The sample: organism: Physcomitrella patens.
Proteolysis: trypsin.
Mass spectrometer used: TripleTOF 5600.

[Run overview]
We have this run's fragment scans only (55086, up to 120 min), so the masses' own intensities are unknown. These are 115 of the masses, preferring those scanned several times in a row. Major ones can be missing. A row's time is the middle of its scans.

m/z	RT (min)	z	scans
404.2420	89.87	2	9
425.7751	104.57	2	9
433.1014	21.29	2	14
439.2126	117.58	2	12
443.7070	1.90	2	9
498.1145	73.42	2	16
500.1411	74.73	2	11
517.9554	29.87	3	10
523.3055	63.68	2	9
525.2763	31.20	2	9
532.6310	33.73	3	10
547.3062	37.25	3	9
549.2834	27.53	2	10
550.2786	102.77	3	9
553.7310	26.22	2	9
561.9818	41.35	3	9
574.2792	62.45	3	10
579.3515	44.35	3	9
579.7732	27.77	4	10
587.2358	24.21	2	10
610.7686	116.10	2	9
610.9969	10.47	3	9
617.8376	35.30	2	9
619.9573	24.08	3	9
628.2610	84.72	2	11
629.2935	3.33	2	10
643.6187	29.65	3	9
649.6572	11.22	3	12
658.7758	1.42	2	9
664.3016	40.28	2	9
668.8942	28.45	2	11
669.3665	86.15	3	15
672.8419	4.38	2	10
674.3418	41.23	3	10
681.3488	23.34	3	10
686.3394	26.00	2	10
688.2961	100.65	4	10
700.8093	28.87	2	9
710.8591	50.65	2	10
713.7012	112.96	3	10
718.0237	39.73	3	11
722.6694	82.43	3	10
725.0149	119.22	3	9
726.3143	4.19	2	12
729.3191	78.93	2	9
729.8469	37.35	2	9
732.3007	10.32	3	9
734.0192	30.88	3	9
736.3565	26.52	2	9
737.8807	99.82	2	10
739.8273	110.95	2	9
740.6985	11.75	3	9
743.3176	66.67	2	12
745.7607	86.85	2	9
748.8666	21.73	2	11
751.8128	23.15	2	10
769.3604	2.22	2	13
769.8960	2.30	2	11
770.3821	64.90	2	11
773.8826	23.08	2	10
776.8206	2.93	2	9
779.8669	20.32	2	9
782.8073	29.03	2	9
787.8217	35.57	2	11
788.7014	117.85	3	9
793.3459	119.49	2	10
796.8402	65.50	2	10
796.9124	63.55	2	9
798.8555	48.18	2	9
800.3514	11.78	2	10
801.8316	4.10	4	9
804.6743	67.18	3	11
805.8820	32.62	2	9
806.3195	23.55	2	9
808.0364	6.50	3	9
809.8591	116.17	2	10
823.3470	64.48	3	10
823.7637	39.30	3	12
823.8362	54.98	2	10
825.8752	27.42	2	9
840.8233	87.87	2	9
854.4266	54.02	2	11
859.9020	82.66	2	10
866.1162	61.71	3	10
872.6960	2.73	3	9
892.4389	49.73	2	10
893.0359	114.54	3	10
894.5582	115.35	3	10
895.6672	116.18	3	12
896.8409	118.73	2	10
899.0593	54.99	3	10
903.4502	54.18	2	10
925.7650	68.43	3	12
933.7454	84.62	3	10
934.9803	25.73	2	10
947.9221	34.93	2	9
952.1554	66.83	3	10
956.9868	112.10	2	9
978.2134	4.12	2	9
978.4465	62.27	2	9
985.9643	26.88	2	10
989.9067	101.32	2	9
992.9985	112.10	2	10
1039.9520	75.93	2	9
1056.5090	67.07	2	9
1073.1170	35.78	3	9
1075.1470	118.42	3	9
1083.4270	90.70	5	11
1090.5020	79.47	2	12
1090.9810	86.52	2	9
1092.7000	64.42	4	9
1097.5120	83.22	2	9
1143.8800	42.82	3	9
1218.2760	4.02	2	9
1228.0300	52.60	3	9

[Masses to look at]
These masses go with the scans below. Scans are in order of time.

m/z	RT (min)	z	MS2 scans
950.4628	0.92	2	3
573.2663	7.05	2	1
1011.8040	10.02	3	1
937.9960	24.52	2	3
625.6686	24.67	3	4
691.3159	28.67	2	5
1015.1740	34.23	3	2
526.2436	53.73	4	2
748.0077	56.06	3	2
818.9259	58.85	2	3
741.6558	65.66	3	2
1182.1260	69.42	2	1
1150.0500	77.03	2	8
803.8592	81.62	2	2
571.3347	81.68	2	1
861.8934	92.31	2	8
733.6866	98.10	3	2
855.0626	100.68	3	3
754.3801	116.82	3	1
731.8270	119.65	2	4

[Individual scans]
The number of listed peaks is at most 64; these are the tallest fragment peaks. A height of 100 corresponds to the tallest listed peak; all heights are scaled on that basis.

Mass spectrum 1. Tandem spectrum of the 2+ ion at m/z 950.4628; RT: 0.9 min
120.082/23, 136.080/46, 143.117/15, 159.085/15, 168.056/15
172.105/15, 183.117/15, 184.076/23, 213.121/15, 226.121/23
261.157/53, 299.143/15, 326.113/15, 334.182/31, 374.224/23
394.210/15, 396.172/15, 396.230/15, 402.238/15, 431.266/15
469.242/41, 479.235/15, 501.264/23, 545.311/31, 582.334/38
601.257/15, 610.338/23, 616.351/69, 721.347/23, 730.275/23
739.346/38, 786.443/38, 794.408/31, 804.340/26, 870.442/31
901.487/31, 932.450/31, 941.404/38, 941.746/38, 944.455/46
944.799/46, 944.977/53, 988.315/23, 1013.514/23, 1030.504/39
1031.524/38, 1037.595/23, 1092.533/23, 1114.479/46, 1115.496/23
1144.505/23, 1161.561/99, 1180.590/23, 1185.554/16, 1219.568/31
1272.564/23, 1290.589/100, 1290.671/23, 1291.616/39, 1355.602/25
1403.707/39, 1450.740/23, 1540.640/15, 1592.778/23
Best hit: IGYYIEMEDAVANAVNK (0.99)
Fragment assignments:
- 143.117: a_2
- 261.157: y_2
- 334.182: b_3
- 431.266: y_4
- 479.235: b_4-H2O
- 545.311: y_5
- 582.334: a_5
- 610.338: b_5
- 616.351: y_6
- 721.347: b_6-H2O
- 786.443: y_8
- 901.487: y_9
- 1013.514: y_10-NH3
- 1030.504: y_10
- 1114.479: b_9
- 1161.561: y_11
- 1272.564: y_12-H2O
- 1290.589: y_12
- 1355.602: b_12
- 1403.707: y_13

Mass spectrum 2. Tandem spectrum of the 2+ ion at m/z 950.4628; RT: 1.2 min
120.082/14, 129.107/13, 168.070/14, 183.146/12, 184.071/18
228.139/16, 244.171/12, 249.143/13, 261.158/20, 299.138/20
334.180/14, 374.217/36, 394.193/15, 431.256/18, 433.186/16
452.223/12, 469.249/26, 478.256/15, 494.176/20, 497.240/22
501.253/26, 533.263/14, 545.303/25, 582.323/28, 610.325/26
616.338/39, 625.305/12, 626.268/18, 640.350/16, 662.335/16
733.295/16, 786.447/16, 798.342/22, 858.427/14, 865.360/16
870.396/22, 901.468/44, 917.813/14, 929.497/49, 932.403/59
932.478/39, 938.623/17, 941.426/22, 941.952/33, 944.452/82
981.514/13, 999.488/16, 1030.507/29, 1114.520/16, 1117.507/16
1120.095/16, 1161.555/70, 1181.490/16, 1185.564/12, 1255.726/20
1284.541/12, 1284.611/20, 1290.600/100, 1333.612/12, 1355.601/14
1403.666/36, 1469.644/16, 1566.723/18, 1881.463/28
The same precursor as scan 1 and at about the same time. Recurring here: scan 1's y_4, y_5, y_6, y_8, y_9, y_10, y_11 and y_12.
Best hit: IGYYIEMEDAVANAVNK (0.99)
Fragment assignments:
- 261.158: y_2
- 334.180: b_3
- 431.256: y_4
- 497.240: b_4
- 545.303: y_5
- 582.323: a_5
- 610.325: b_5
- 616.338: y_6
- 786.447: y_8
- 870.396: b_7
- 901.468: y_9
- 941.952: prec-NH3^2
- 1030.507: y_10
- 1161.555: y_11
- 1290.600: y_12
- 1355.601: b_12
- 1403.666: y_13
- 1469.644: b_13
- 1566.723: y_14

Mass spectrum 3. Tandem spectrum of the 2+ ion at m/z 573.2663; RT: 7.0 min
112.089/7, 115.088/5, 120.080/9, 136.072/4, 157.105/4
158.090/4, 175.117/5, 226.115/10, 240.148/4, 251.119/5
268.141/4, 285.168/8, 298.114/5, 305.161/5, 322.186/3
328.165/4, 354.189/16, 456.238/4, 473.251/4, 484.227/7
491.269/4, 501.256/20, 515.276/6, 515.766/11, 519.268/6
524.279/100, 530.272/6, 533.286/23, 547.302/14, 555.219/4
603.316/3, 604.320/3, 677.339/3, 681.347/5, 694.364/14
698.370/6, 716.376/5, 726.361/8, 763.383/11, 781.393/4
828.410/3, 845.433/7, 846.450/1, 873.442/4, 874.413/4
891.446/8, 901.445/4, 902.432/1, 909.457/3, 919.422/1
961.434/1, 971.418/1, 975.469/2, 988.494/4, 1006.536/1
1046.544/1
Best hit: RQS[+79.9663]FPQFR (0.95)
Fragment assignments:
- 120.080: imm(F)
- 158.090: y_1-NH3
- 175.117: y_1
- 268.141: b_2-NH3
- 285.168: b_2
- 305.161: y_2-NH3
- 322.186: y_2
- 354.189: b_3-H3PO4
- 501.256: b_4-H3PO4
- 524.279: prec-H3PO4^2
- 530.272: y_4-NH3
- 547.302: y_4
- 677.339: y_5-NH3
- 694.364: y_5
- 726.361: b_6-H3PO4
- 763.383: y_6-H3PO4
- 873.442: b_7-H3PO4
- 891.446: y_7-H3PO4
- 971.418: b_7

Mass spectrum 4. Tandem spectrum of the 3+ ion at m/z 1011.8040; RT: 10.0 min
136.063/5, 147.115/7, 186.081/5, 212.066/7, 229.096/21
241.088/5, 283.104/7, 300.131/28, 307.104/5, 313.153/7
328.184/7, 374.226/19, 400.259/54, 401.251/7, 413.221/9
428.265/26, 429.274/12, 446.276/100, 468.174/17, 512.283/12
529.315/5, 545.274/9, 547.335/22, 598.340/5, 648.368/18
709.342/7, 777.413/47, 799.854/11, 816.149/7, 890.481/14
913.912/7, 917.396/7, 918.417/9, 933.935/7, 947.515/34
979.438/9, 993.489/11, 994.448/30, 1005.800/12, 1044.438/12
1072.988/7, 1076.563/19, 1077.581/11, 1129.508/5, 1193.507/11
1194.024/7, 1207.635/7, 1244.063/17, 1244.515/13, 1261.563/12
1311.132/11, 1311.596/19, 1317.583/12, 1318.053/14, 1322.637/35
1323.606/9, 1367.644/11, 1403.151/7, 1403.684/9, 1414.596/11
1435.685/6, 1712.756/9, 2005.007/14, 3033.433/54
Best hit: NNAIVC[+57.0215]NIGHFDNEIDMEGLETFPGVK (0.99)
Fragment assignments:
- 147.115: y_1
- 212.066: b_2-NH3
- 229.096: b_2
- 283.104: b_3-NH3
- 300.131: b_3
- 400.259: y_4
- 413.221: b_4
- 512.283: b_5
- 648.368: y_6
- 709.342: y_13-H2O^2
- 777.413: y_7
- 799.854: b_14^2
- 890.481: y_8
- 913.912: b_16^2
- 947.515: y_9
- 979.438: b_17^2
- 1005.800: prec-H2O^3
- 1076.563: y_10
- 1193.507: b_21^2
- 1244.063: b_22^2
- 1261.563: y_22^2
- 1317.583: b_23^2
- 1322.637: y_12
- 1367.644: y_24^2
- 1403.151: y_25^2
- 1435.685: y_13

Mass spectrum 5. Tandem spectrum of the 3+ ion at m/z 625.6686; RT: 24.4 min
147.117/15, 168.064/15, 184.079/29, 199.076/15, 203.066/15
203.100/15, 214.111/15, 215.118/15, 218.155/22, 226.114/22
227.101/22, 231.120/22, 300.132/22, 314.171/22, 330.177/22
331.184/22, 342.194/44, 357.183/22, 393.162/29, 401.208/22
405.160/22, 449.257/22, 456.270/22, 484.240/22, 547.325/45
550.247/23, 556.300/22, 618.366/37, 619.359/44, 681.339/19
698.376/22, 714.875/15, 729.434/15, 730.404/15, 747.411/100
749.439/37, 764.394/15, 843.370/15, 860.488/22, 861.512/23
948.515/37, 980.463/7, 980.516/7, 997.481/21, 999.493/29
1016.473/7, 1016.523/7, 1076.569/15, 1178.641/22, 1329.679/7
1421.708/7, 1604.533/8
Best hit: VNQIGSVTESIEAVVMAK (0.90)
Fragment assignments:
- 314.171: internal IEA
- 547.325: y_5
- 618.366: y_6
- 698.376: b_7
- 747.411: y_7
- 860.488: y_8
- 997.481: b_10-H2O
- 1076.569: y_10

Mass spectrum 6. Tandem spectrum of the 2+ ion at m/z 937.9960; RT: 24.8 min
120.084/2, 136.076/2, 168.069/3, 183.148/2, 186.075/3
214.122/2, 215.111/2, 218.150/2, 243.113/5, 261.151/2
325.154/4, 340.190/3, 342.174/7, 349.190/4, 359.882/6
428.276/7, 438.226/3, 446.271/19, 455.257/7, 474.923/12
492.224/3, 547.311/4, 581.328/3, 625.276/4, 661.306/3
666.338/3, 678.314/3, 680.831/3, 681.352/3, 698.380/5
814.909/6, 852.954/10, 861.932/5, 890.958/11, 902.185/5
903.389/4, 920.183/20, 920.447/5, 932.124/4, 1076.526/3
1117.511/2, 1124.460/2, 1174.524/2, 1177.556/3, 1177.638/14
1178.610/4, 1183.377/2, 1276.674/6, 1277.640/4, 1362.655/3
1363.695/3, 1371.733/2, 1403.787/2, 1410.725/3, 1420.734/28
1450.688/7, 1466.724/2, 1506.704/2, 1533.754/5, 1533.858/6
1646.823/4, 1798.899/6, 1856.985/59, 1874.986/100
Best hit: VNQIGSVTESIEAVVMAK (0.90)
Fragment assignments:
- 214.122: b_2
- 218.150: y_2
- 325.154: b_3-NH3
- 342.174: b_3
- 349.190: y_3
- 438.226: b_4-NH3
- 455.257: b_4
- 681.352: b_7-NH3
- 698.380: b_7
- 1276.674: y_12
- 1363.695: y_13
- 1410.725: b_14-NH3
- 1420.734: y_14
- 1874.986: prec

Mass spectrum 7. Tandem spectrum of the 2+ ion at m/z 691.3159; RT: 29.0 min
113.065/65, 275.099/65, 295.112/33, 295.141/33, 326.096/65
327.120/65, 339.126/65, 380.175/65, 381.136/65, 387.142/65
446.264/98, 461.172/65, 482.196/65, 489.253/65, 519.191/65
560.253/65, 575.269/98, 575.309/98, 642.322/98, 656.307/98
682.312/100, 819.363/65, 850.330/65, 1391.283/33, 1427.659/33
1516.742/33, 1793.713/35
Best hit: unidentified

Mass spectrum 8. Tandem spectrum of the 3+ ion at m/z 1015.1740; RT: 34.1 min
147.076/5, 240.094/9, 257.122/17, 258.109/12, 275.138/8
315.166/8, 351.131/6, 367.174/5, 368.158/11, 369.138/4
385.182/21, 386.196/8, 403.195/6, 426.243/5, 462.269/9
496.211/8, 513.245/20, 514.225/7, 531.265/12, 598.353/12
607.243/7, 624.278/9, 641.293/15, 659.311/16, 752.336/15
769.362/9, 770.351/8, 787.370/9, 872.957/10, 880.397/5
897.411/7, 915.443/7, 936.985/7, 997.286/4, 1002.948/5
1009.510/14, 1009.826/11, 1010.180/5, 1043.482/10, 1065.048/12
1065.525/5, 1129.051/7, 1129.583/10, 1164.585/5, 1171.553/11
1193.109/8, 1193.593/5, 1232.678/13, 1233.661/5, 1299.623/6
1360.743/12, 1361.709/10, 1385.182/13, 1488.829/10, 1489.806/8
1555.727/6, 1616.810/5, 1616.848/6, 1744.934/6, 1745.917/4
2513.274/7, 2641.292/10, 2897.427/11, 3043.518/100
Best hit: NSLALVLQHQQQQQQQQQQQQQQQQ (0.99)
Fragment assignments:
- 147.076: y_1
- 257.122: y_2-H2O
- 258.109: y_2-NH3
- 275.138: y_2
- 315.166: b_3
- 385.182: y_3-H2O
- 386.196: b_4
- 403.195: y_3
- 513.245: y_4-H2O
- 514.225: y_4-NH3
- 598.353: b_6
- 659.311: y_5
- 770.351: y_6-NH3
- 787.370: y_6
- 872.957: b_15^2
- 915.443: y_7
- 936.985: b_16^2
- 1009.510: prec-NH3^3
- 1043.482: y_8
- 1065.048: b_18^2
- 1171.553: y_9
- 1193.109: b_20^2
- 1232.678: b_11
- 1299.623: y_10
- 1360.743: b_12
- 1385.182: b_23^2
- 1555.727: y_12
- 1616.848: b_14
- 1744.934: b_15
- 2513.274: b_21
- 2641.292: b_22
- 2897.427: b_24
- 3043.518: prec

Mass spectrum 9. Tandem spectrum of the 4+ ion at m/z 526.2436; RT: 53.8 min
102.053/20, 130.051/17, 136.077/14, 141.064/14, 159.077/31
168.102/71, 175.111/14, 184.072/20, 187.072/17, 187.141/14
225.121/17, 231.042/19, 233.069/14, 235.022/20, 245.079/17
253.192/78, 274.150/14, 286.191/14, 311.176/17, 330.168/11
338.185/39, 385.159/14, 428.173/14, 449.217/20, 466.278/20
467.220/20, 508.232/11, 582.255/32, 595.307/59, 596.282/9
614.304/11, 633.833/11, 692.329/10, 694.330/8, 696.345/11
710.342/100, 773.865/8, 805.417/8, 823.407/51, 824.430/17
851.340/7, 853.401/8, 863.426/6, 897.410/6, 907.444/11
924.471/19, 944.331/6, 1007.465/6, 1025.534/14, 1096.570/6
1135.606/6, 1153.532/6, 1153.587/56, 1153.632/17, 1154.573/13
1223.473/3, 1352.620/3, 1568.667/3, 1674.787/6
Best hit: no reliable match

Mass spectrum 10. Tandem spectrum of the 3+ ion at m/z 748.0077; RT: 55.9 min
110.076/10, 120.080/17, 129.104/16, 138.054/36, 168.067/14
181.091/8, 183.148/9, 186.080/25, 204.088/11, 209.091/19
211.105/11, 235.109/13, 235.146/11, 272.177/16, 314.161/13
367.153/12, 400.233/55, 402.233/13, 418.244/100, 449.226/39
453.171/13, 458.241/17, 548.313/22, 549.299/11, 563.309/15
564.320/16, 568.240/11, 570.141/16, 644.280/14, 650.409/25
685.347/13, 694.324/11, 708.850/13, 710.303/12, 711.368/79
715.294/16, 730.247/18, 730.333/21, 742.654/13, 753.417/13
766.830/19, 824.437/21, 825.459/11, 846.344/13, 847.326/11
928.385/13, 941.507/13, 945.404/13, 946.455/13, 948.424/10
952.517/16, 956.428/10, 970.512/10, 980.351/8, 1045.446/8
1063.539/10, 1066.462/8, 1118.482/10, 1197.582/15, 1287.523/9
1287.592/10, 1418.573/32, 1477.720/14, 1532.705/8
Best hit: GTGPDSAEMVTDEGAIYVTSNK (0.90)
Fragment assignments:
- 129.104: y_1-H2O
- 548.313: y_5
- 568.240: b_7-H2O
- 711.368: y_6
- 715.294: b_8
- 824.437: y_7
- 846.344: b_9
- 945.404: b_10
- 952.517: y_9
- 956.428: y_18-H2O^2
- 1063.539: y_10-H2O
- 1418.573: b_15

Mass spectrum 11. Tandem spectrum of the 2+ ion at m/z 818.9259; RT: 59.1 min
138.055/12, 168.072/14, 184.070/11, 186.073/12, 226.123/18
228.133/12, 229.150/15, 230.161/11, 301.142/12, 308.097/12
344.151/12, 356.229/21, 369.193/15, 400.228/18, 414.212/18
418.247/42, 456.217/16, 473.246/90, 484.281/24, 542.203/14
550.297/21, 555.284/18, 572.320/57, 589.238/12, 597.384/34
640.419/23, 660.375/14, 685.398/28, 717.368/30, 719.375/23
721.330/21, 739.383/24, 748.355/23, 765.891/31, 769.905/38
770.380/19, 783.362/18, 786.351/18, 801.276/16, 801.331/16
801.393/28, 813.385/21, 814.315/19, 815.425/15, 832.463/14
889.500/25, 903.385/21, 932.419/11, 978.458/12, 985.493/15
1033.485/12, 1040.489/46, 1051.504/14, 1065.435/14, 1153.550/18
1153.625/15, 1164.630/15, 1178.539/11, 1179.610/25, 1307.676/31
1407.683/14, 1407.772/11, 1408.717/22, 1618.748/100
Best hit: KQVQIC[+47.9847]GFLVSRPN (0.90)
Fragment assignments:
- 356.229: b_3
- 369.193: y_3-NH3
- 456.217: y_4-NH3
- 473.246: y_4
- 484.281: b_4
- 555.284: y_5-NH3
- 572.320: y_5
- 685.398: y_6
- 748.355: b_6
- 815.425: y_7-NH3
- 832.463: y_7
- 889.500: y_8
- 1040.489: y_9
- 1153.550: y_10
- 1164.630: b_10

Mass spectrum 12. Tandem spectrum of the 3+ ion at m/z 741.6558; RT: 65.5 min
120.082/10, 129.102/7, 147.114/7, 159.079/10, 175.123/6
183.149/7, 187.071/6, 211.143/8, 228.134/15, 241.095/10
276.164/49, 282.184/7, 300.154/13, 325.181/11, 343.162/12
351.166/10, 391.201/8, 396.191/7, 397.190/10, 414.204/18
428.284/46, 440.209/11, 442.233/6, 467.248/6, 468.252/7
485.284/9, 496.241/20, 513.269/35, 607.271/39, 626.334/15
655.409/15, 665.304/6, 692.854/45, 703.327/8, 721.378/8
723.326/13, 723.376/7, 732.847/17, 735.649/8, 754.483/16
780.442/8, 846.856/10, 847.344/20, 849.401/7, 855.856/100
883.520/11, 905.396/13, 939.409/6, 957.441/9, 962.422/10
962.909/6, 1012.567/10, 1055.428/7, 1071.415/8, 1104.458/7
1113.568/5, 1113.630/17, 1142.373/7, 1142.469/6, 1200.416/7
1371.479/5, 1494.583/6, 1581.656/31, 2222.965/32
Best hit: DALNVS[+79.9663]QAWRWS[+79.9663]LPYEK (0.50); else DALNVSQAWRWS[+79.9663]LPY[+79.9663]EK (0.40)
Fragment assignments (best match):
- 129.102: y_1-H2O
- 147.114: y_1
- 159.079: a_2
- 187.071: b_2
- 300.154: b_3
- 325.181: y_5^2
- 396.191: b_4-H2O
- 414.204: b_4
- 496.241: b_5-NH3
- 513.269: b_5
- 723.376: y_11-H3PO4^2
- 735.649: prec-H2O^3
- 846.856: y_12-H2O^2
- 847.344: y_12-NH3^2
- 855.856: y_12^2
- 905.396: y_13^2
- 962.422: y_14^2
- 2222.965: prec

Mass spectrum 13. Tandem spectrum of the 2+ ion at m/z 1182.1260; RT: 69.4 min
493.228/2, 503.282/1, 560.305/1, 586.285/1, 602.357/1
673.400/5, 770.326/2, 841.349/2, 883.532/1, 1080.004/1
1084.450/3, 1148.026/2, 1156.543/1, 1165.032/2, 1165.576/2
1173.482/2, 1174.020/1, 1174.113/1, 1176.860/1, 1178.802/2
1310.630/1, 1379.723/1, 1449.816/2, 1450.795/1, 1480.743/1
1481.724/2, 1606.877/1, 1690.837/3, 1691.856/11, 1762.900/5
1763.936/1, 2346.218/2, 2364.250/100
Best hit: LLFEVAPLGLLIENAGGYSSDGK (0.90)
Fragment assignments:
- 493.228: y_5
- 503.282: b_4
- 602.357: b_5
- 673.400: b_6
- 770.326: y_8
- 883.532: b_8
- 1084.450: y_11
- 1310.630: y_13
- 1480.743: y_15
- 1690.837: y_17

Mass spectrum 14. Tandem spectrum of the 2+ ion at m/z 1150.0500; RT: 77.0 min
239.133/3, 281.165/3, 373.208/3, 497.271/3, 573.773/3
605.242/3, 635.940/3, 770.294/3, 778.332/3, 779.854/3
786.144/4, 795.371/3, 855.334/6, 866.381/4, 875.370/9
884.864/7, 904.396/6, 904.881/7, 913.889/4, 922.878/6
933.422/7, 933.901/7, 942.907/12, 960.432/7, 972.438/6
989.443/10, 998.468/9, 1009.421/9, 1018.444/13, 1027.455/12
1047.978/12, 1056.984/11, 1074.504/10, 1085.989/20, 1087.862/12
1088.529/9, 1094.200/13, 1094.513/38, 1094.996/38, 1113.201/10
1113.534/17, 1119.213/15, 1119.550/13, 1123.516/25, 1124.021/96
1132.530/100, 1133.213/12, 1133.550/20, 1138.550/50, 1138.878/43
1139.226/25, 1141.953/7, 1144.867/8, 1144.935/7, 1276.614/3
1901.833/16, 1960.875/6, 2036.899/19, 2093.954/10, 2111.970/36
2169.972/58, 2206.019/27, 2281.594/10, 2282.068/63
Best hit: unidentified

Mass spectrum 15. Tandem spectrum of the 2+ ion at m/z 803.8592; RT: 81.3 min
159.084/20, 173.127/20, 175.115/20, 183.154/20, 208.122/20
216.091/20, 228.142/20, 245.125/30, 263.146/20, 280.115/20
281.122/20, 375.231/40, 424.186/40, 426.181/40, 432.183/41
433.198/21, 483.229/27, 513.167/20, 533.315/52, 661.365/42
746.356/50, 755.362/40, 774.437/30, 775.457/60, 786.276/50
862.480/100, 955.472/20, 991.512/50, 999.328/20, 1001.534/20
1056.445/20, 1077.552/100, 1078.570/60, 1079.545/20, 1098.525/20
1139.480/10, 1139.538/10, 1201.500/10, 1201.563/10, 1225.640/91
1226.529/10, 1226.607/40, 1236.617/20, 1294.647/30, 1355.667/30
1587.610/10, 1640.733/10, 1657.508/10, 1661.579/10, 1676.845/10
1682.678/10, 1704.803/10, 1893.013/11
Best hit: NT[+79.9663]SFSESLQSALSR (0.65); else NTS[+79.9663]FSESLQSALSR (0.25)
Fragment assignments (best match):
- 245.125: y_2-NH3
- 375.231: y_3
- 432.183: b_4-H3PO4
- 533.315: y_5
- 661.365: y_6
- 774.437: y_7
- 1077.552: y_10
- 1294.647: y_12-NH3

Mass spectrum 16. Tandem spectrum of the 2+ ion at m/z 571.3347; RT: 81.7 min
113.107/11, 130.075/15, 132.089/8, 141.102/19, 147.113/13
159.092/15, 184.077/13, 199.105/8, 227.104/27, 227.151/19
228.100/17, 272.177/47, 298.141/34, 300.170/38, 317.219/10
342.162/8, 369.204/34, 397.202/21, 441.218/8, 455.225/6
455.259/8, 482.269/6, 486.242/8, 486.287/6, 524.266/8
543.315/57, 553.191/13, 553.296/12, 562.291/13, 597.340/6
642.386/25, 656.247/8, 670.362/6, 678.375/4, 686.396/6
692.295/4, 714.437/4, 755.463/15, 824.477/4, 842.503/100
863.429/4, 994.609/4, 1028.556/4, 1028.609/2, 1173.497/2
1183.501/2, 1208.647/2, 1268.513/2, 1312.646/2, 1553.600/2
Best hit: LWSLVPEAVK (0.99)
Fragment assignments:
- 147.113: y_1
- 159.092: imm(W)
- 227.104: internal PE
- 272.177: a_2
- 298.141: internal PEA
- 300.170: b_2
- 317.219: y_3
- 482.269: b_4-H2O
- 543.315: y_5
- 642.386: y_6
- 755.463: y_7
- 824.477: y_8-H2O
- 842.503: y_8

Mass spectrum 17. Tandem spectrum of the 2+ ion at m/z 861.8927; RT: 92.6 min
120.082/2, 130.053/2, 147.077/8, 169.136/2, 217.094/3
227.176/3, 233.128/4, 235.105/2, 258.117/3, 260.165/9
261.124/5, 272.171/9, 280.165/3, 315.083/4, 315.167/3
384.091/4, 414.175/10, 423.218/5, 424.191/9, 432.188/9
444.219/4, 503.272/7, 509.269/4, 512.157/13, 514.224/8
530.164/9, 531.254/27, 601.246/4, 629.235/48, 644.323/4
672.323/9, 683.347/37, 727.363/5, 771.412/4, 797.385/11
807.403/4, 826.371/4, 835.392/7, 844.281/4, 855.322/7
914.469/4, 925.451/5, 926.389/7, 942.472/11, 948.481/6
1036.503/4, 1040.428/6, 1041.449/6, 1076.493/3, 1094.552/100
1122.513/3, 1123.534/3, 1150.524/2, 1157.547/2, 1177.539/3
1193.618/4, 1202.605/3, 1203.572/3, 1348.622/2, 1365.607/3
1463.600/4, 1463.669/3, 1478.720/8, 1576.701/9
Best hit: S[+79.9663]FSQVPVTNPYYIQ (0.60); else SFS[+79.9663]QVPVTNPYYIQ (0.35)
Fragment assignments (best match):
- 120.082: imm(F)
- 147.077: y_1
- 217.094: b_2-H3PO4
- 233.128: internal PY-CO
- 260.165: y_2
- 261.124: internal PY
- 315.167: internal SQV
- 384.091: b_3-H2O
- 423.218: y_3
- 432.188: b_4-H3PO4
- 509.269: internal PVTNP
- 512.157: b_4-H2O
- 530.164: b_4
- 531.254: b_5-H3PO4
- 629.235: b_5
- 683.347: y_5
- 727.363: b_7-H3PO4
- 797.385: y_6
- 926.389: b_8
- 942.472: b_9-H3PO4
- 1040.428: b_9
- 1094.552: y_9
- 1193.618: y_10
- 1202.605: b_11-H3PO4
- 1463.600: b_12
- 1478.720: b_13-H3PO4
- 1576.701: b_13

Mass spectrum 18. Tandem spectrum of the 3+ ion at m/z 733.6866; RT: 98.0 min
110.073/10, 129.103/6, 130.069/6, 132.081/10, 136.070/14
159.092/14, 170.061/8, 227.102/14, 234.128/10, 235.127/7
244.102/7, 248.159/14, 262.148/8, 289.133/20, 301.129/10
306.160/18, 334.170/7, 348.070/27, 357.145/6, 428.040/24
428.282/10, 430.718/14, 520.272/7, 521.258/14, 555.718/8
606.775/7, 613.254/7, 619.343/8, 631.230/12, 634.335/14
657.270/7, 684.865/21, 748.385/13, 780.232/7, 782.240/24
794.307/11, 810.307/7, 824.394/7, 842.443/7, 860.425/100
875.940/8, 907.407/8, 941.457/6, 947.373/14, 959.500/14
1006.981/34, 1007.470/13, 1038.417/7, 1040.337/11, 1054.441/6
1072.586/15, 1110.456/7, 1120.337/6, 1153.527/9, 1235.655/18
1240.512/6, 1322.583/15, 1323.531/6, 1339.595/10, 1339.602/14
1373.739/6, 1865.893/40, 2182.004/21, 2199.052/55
Best hit: WFDTNYHYIVPELSGETK (0.99)
Fragment assignments:
- 110.073: imm(H)
- 129.103: y_1-H2O
- 159.092: imm(W)
- 227.102: internal PE
- 248.159: y_2
- 301.129: internal YH
- 306.160: a_2
- 430.718: y_8^2
- 521.258: y_5
- 555.718: b_8-NH3^2
- 634.335: y_6
- 810.307: b_6-NH3
- 860.425: y_8
- 875.940: y_15^2
- 947.373: b_7-NH3
- 959.500: y_9
- 1006.981: y_17^2
- 1072.586: y_10
- 1235.655: y_11
- 1322.583: b_10-NH3
- 1339.602: b_10
- 1865.893: y_16

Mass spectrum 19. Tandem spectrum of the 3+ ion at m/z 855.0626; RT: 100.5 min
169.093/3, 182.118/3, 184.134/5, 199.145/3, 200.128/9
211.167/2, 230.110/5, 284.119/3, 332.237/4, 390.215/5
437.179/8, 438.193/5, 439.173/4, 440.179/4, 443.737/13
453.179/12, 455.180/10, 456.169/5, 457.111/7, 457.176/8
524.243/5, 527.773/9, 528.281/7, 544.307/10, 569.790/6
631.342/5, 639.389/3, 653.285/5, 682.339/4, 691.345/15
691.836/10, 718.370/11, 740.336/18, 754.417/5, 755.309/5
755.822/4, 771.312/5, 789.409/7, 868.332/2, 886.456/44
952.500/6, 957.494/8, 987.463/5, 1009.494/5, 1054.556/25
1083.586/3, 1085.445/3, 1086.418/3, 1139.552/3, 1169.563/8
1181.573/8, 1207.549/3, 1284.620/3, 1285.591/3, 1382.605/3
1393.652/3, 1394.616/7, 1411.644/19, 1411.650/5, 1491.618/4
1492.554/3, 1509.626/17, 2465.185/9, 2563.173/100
Best hit: VGNLRVDS[+79.9663]EGESADPAPASSPDGKK (0.75); else VGNLRVDSEGES[+79.9663]ADPAPASSPDGKK (0.25)
Fragment assignments (best match):
- 443.737: y_9^2
- 527.773: y_11^2
- 544.307: y_5
- 631.342: y_6
- 639.389: b_6
- 653.285: b_12-H2O^2
- 718.370: y_7
- 754.417: b_7
- 755.309: b_14^2
- 789.409: y_8
- 886.456: y_9
- 952.500: b_9-H3PO4
- 957.494: y_10
- 1009.494: b_10-H3PO4
- 1054.556: y_11
- 1169.563: y_12
- 1394.616: b_13
- 1411.644: b_14-H3PO4
- 1491.618: b_14-H2O
- 1509.626: b_14
- 2563.173: prec

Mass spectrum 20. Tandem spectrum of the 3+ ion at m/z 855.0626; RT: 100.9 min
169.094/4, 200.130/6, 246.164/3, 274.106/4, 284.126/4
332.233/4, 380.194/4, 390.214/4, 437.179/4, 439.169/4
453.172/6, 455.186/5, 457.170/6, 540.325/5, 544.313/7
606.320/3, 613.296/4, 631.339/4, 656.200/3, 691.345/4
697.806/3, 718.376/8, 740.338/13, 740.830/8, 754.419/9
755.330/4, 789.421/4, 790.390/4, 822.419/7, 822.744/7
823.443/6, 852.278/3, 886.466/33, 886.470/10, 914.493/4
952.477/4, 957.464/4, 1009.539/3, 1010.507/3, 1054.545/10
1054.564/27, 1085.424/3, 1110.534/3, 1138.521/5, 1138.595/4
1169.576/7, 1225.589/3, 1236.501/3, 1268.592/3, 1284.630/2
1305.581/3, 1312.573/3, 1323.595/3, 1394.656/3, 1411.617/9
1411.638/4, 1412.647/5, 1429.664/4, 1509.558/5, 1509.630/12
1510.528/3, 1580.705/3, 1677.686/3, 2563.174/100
Best hit: VGNLRVDS[+79.9663]EGESADPAPASSPDGKK (0.85); else VGNLRVDSEGES[+79.9663]ADPAPASSPDGKK (0.15)
Fragment assignments (best match):
- 274.106: internal GES
- 284.126: internal ADP
- 332.233: y_3
- 540.325: b_5
- 544.313: y_5
- 613.296: b_12-H3PO4^2
- 631.339: y_6
- 697.806: b_13^2
- 718.376: y_7
- 754.419: b_7
- 789.421: y_8
- 823.443: b_8-H3PO4
- 886.466: y_9
- 952.477: b_9-H3PO4
- 1054.545: y_11
- 1138.521: y_22-NH3^2
- 1169.576: y_12
- 1225.589: b_12-H3PO4
- 1411.638: b_14-H3PO4
- 1412.647: b_14-H3PO4 iso1
- 1509.630: b_14
- 1677.686: b_16
- 2563.174: prec

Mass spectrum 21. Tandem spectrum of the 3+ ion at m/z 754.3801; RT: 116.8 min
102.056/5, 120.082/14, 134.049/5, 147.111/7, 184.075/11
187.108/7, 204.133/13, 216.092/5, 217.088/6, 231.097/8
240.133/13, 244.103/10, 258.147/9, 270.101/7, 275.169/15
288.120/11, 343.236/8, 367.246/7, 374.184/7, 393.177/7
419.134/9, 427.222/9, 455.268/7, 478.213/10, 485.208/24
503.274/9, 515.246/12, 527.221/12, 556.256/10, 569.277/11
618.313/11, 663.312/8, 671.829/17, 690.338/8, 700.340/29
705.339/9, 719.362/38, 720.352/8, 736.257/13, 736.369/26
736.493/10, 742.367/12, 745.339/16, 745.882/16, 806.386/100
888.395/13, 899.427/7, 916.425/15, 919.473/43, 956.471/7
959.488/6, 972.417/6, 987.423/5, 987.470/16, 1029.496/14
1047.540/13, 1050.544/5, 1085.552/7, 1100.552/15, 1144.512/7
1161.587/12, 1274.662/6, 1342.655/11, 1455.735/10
Best hit: VSALEAESEALNQLSTDDLAGK (0.90)
Fragment assignments:
- 102.056: imm(E)
- 147.111: y_1
- 187.108: b_2
- 204.133: y_2
- 240.133: b_3-H2O
- 258.147: b_3
- 275.169: y_3
- 288.120: internal AES
- 503.274: y_5
- 618.313: y_6
- 700.340: b_7
- 719.362: y_7
- 806.386: y_8
- 916.425: b_9
- 919.473: y_9
- 987.470: b_10
- 1029.496: y_20-NH3^2
- 1047.540: y_10
- 1100.552: b_11
- 1161.587: y_11
- 1274.662: y_12
- 1342.655: b_13
- 1455.735: b_14

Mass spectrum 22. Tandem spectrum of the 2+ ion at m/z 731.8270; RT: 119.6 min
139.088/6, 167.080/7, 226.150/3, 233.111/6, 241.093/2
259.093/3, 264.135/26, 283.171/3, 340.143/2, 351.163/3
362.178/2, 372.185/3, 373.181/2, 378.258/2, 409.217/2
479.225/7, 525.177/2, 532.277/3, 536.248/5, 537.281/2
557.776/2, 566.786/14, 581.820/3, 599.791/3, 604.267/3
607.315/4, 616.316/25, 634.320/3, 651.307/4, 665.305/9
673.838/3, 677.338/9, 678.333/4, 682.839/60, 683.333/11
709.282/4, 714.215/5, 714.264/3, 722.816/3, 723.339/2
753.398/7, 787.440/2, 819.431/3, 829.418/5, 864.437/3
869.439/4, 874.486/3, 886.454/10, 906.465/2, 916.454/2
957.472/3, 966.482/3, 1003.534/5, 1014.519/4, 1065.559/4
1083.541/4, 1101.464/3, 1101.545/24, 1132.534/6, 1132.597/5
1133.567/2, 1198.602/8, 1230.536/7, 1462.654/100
Best hit: S[+79.9663]PPSGAGPKIEEVD (0.99)
Fragment assignments:
- 167.080: b_2-H3PO4
- 233.111: y_2
- 259.093: internal EE
- 264.135: b_3-H3PO4
- 351.163: b_4-H3PO4
- 479.225: b_6-H3PO4
- 536.248: b_7-H3PO4
- 566.786: b_12-H3PO4^2
- 599.791: y_12^2
- 616.316: b_13-H3PO4^2
- 665.305: b_13^2
- 682.839: prec-H3PO4^2
- 722.816: prec-H2O^2
- 829.418: y_7
- 869.439: y_8-NH3
- 874.486: b_10-H3PO4
- 886.454: y_8
- 957.472: y_9
- 1003.534: b_11-H3PO4
- 1014.519: y_10
- 1083.541: y_11-H2O
- 1101.545: y_11
- 1198.602: y_12
- 1230.536: b_12

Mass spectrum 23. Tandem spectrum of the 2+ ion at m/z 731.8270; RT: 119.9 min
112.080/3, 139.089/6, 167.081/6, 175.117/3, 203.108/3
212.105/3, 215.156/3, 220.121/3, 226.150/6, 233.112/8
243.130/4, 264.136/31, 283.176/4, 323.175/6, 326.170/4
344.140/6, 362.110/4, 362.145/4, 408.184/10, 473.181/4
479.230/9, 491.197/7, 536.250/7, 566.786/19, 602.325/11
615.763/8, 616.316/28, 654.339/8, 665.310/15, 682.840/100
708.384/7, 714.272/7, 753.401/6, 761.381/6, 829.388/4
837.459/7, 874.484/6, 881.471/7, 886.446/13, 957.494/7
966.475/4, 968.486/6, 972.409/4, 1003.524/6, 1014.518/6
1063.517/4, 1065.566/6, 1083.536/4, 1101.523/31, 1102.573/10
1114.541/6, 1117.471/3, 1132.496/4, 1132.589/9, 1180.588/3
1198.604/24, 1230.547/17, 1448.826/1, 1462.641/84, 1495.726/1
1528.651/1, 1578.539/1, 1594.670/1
The same precursor as scan 22 and at about the same time. Recurring here: scan 22's b_12, b_13^2, y_2, y_8, y_10, y_11 and y_12.
Best hit: S[+79.9663]PPSGAGPKIEEVD (0.99)
Fragment assignments:
- 167.081: b_2-H3PO4
- 233.112: y_2
- 264.136: b_3-H3PO4
- 283.176: internal GPK
- 344.140: y_3-H2O
- 362.110: b_3
- 408.184: b_5-H3PO4
- 473.181: y_4-H2O
- 479.230: b_6-H3PO4
- 491.197: y_4
- 536.250: b_7-H3PO4
- 566.786: b_12-H3PO4^2
- 615.763: b_12^2
- 616.316: b_13-H3PO4^2
- 665.310: b_13^2
- 682.840: prec-H3PO4^2
- 761.381: b_9-H3PO4
- 874.484: b_10-H3PO4
- 886.446: y_8
- 957.494: y_9
- 1003.524: b_11-H3PO4
- 1014.518: y_10
- 1083.536: y_11-H2O
- 1101.523: y_11
- 1180.588: y_12-H2O
- 1198.604: y_12
- 1230.547: b_12
- 1462.641: prec

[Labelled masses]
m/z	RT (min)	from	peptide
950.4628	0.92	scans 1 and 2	IGYYIEMEDAVANAVNK
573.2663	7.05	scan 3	RQS[+79.9663]FPQFR
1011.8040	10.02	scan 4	NNAIVC[+57.0215]NIGHFDNEIDMEGLETFPGVK
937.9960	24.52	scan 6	VNQIGSVTESIEAVVMAK
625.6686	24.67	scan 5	VNQIGSVTESIEAVVMAK
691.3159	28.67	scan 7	not assigned
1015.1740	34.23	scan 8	NSLALVLQHQQQQQQQQQQQQQQQQ
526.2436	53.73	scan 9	not assigned
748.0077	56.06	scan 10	GTGPDSAEMVTDEGAIYVTSNK
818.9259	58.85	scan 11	KQVQIC[+47.9847]GFLVSRPN
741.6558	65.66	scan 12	DALNVS[+79.9663]QAWRWS[+79.9663]LPYEK (site uncertain)
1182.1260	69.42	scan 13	LLFEVAPLGLLIENAGGYSSDGK
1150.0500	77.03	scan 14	not assigned
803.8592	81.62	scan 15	NT[+79.9663]SFSESLQSALSR (site uncertain)
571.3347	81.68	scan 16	LWSLVPEAVK
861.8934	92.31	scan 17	S[+79.9663]FSQVPVTNPYYIQ (site uncertain)
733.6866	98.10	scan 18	WFDTNYHYIVPELSGETK
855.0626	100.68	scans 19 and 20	VGNLRVDS[+79.9663]EGESADPAPASSPDGKK (site uncertain)
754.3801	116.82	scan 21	VSALEAESEALNQLSTDDLAGK
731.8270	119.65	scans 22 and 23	S[+79.9663]PPSGAGPKIEEVD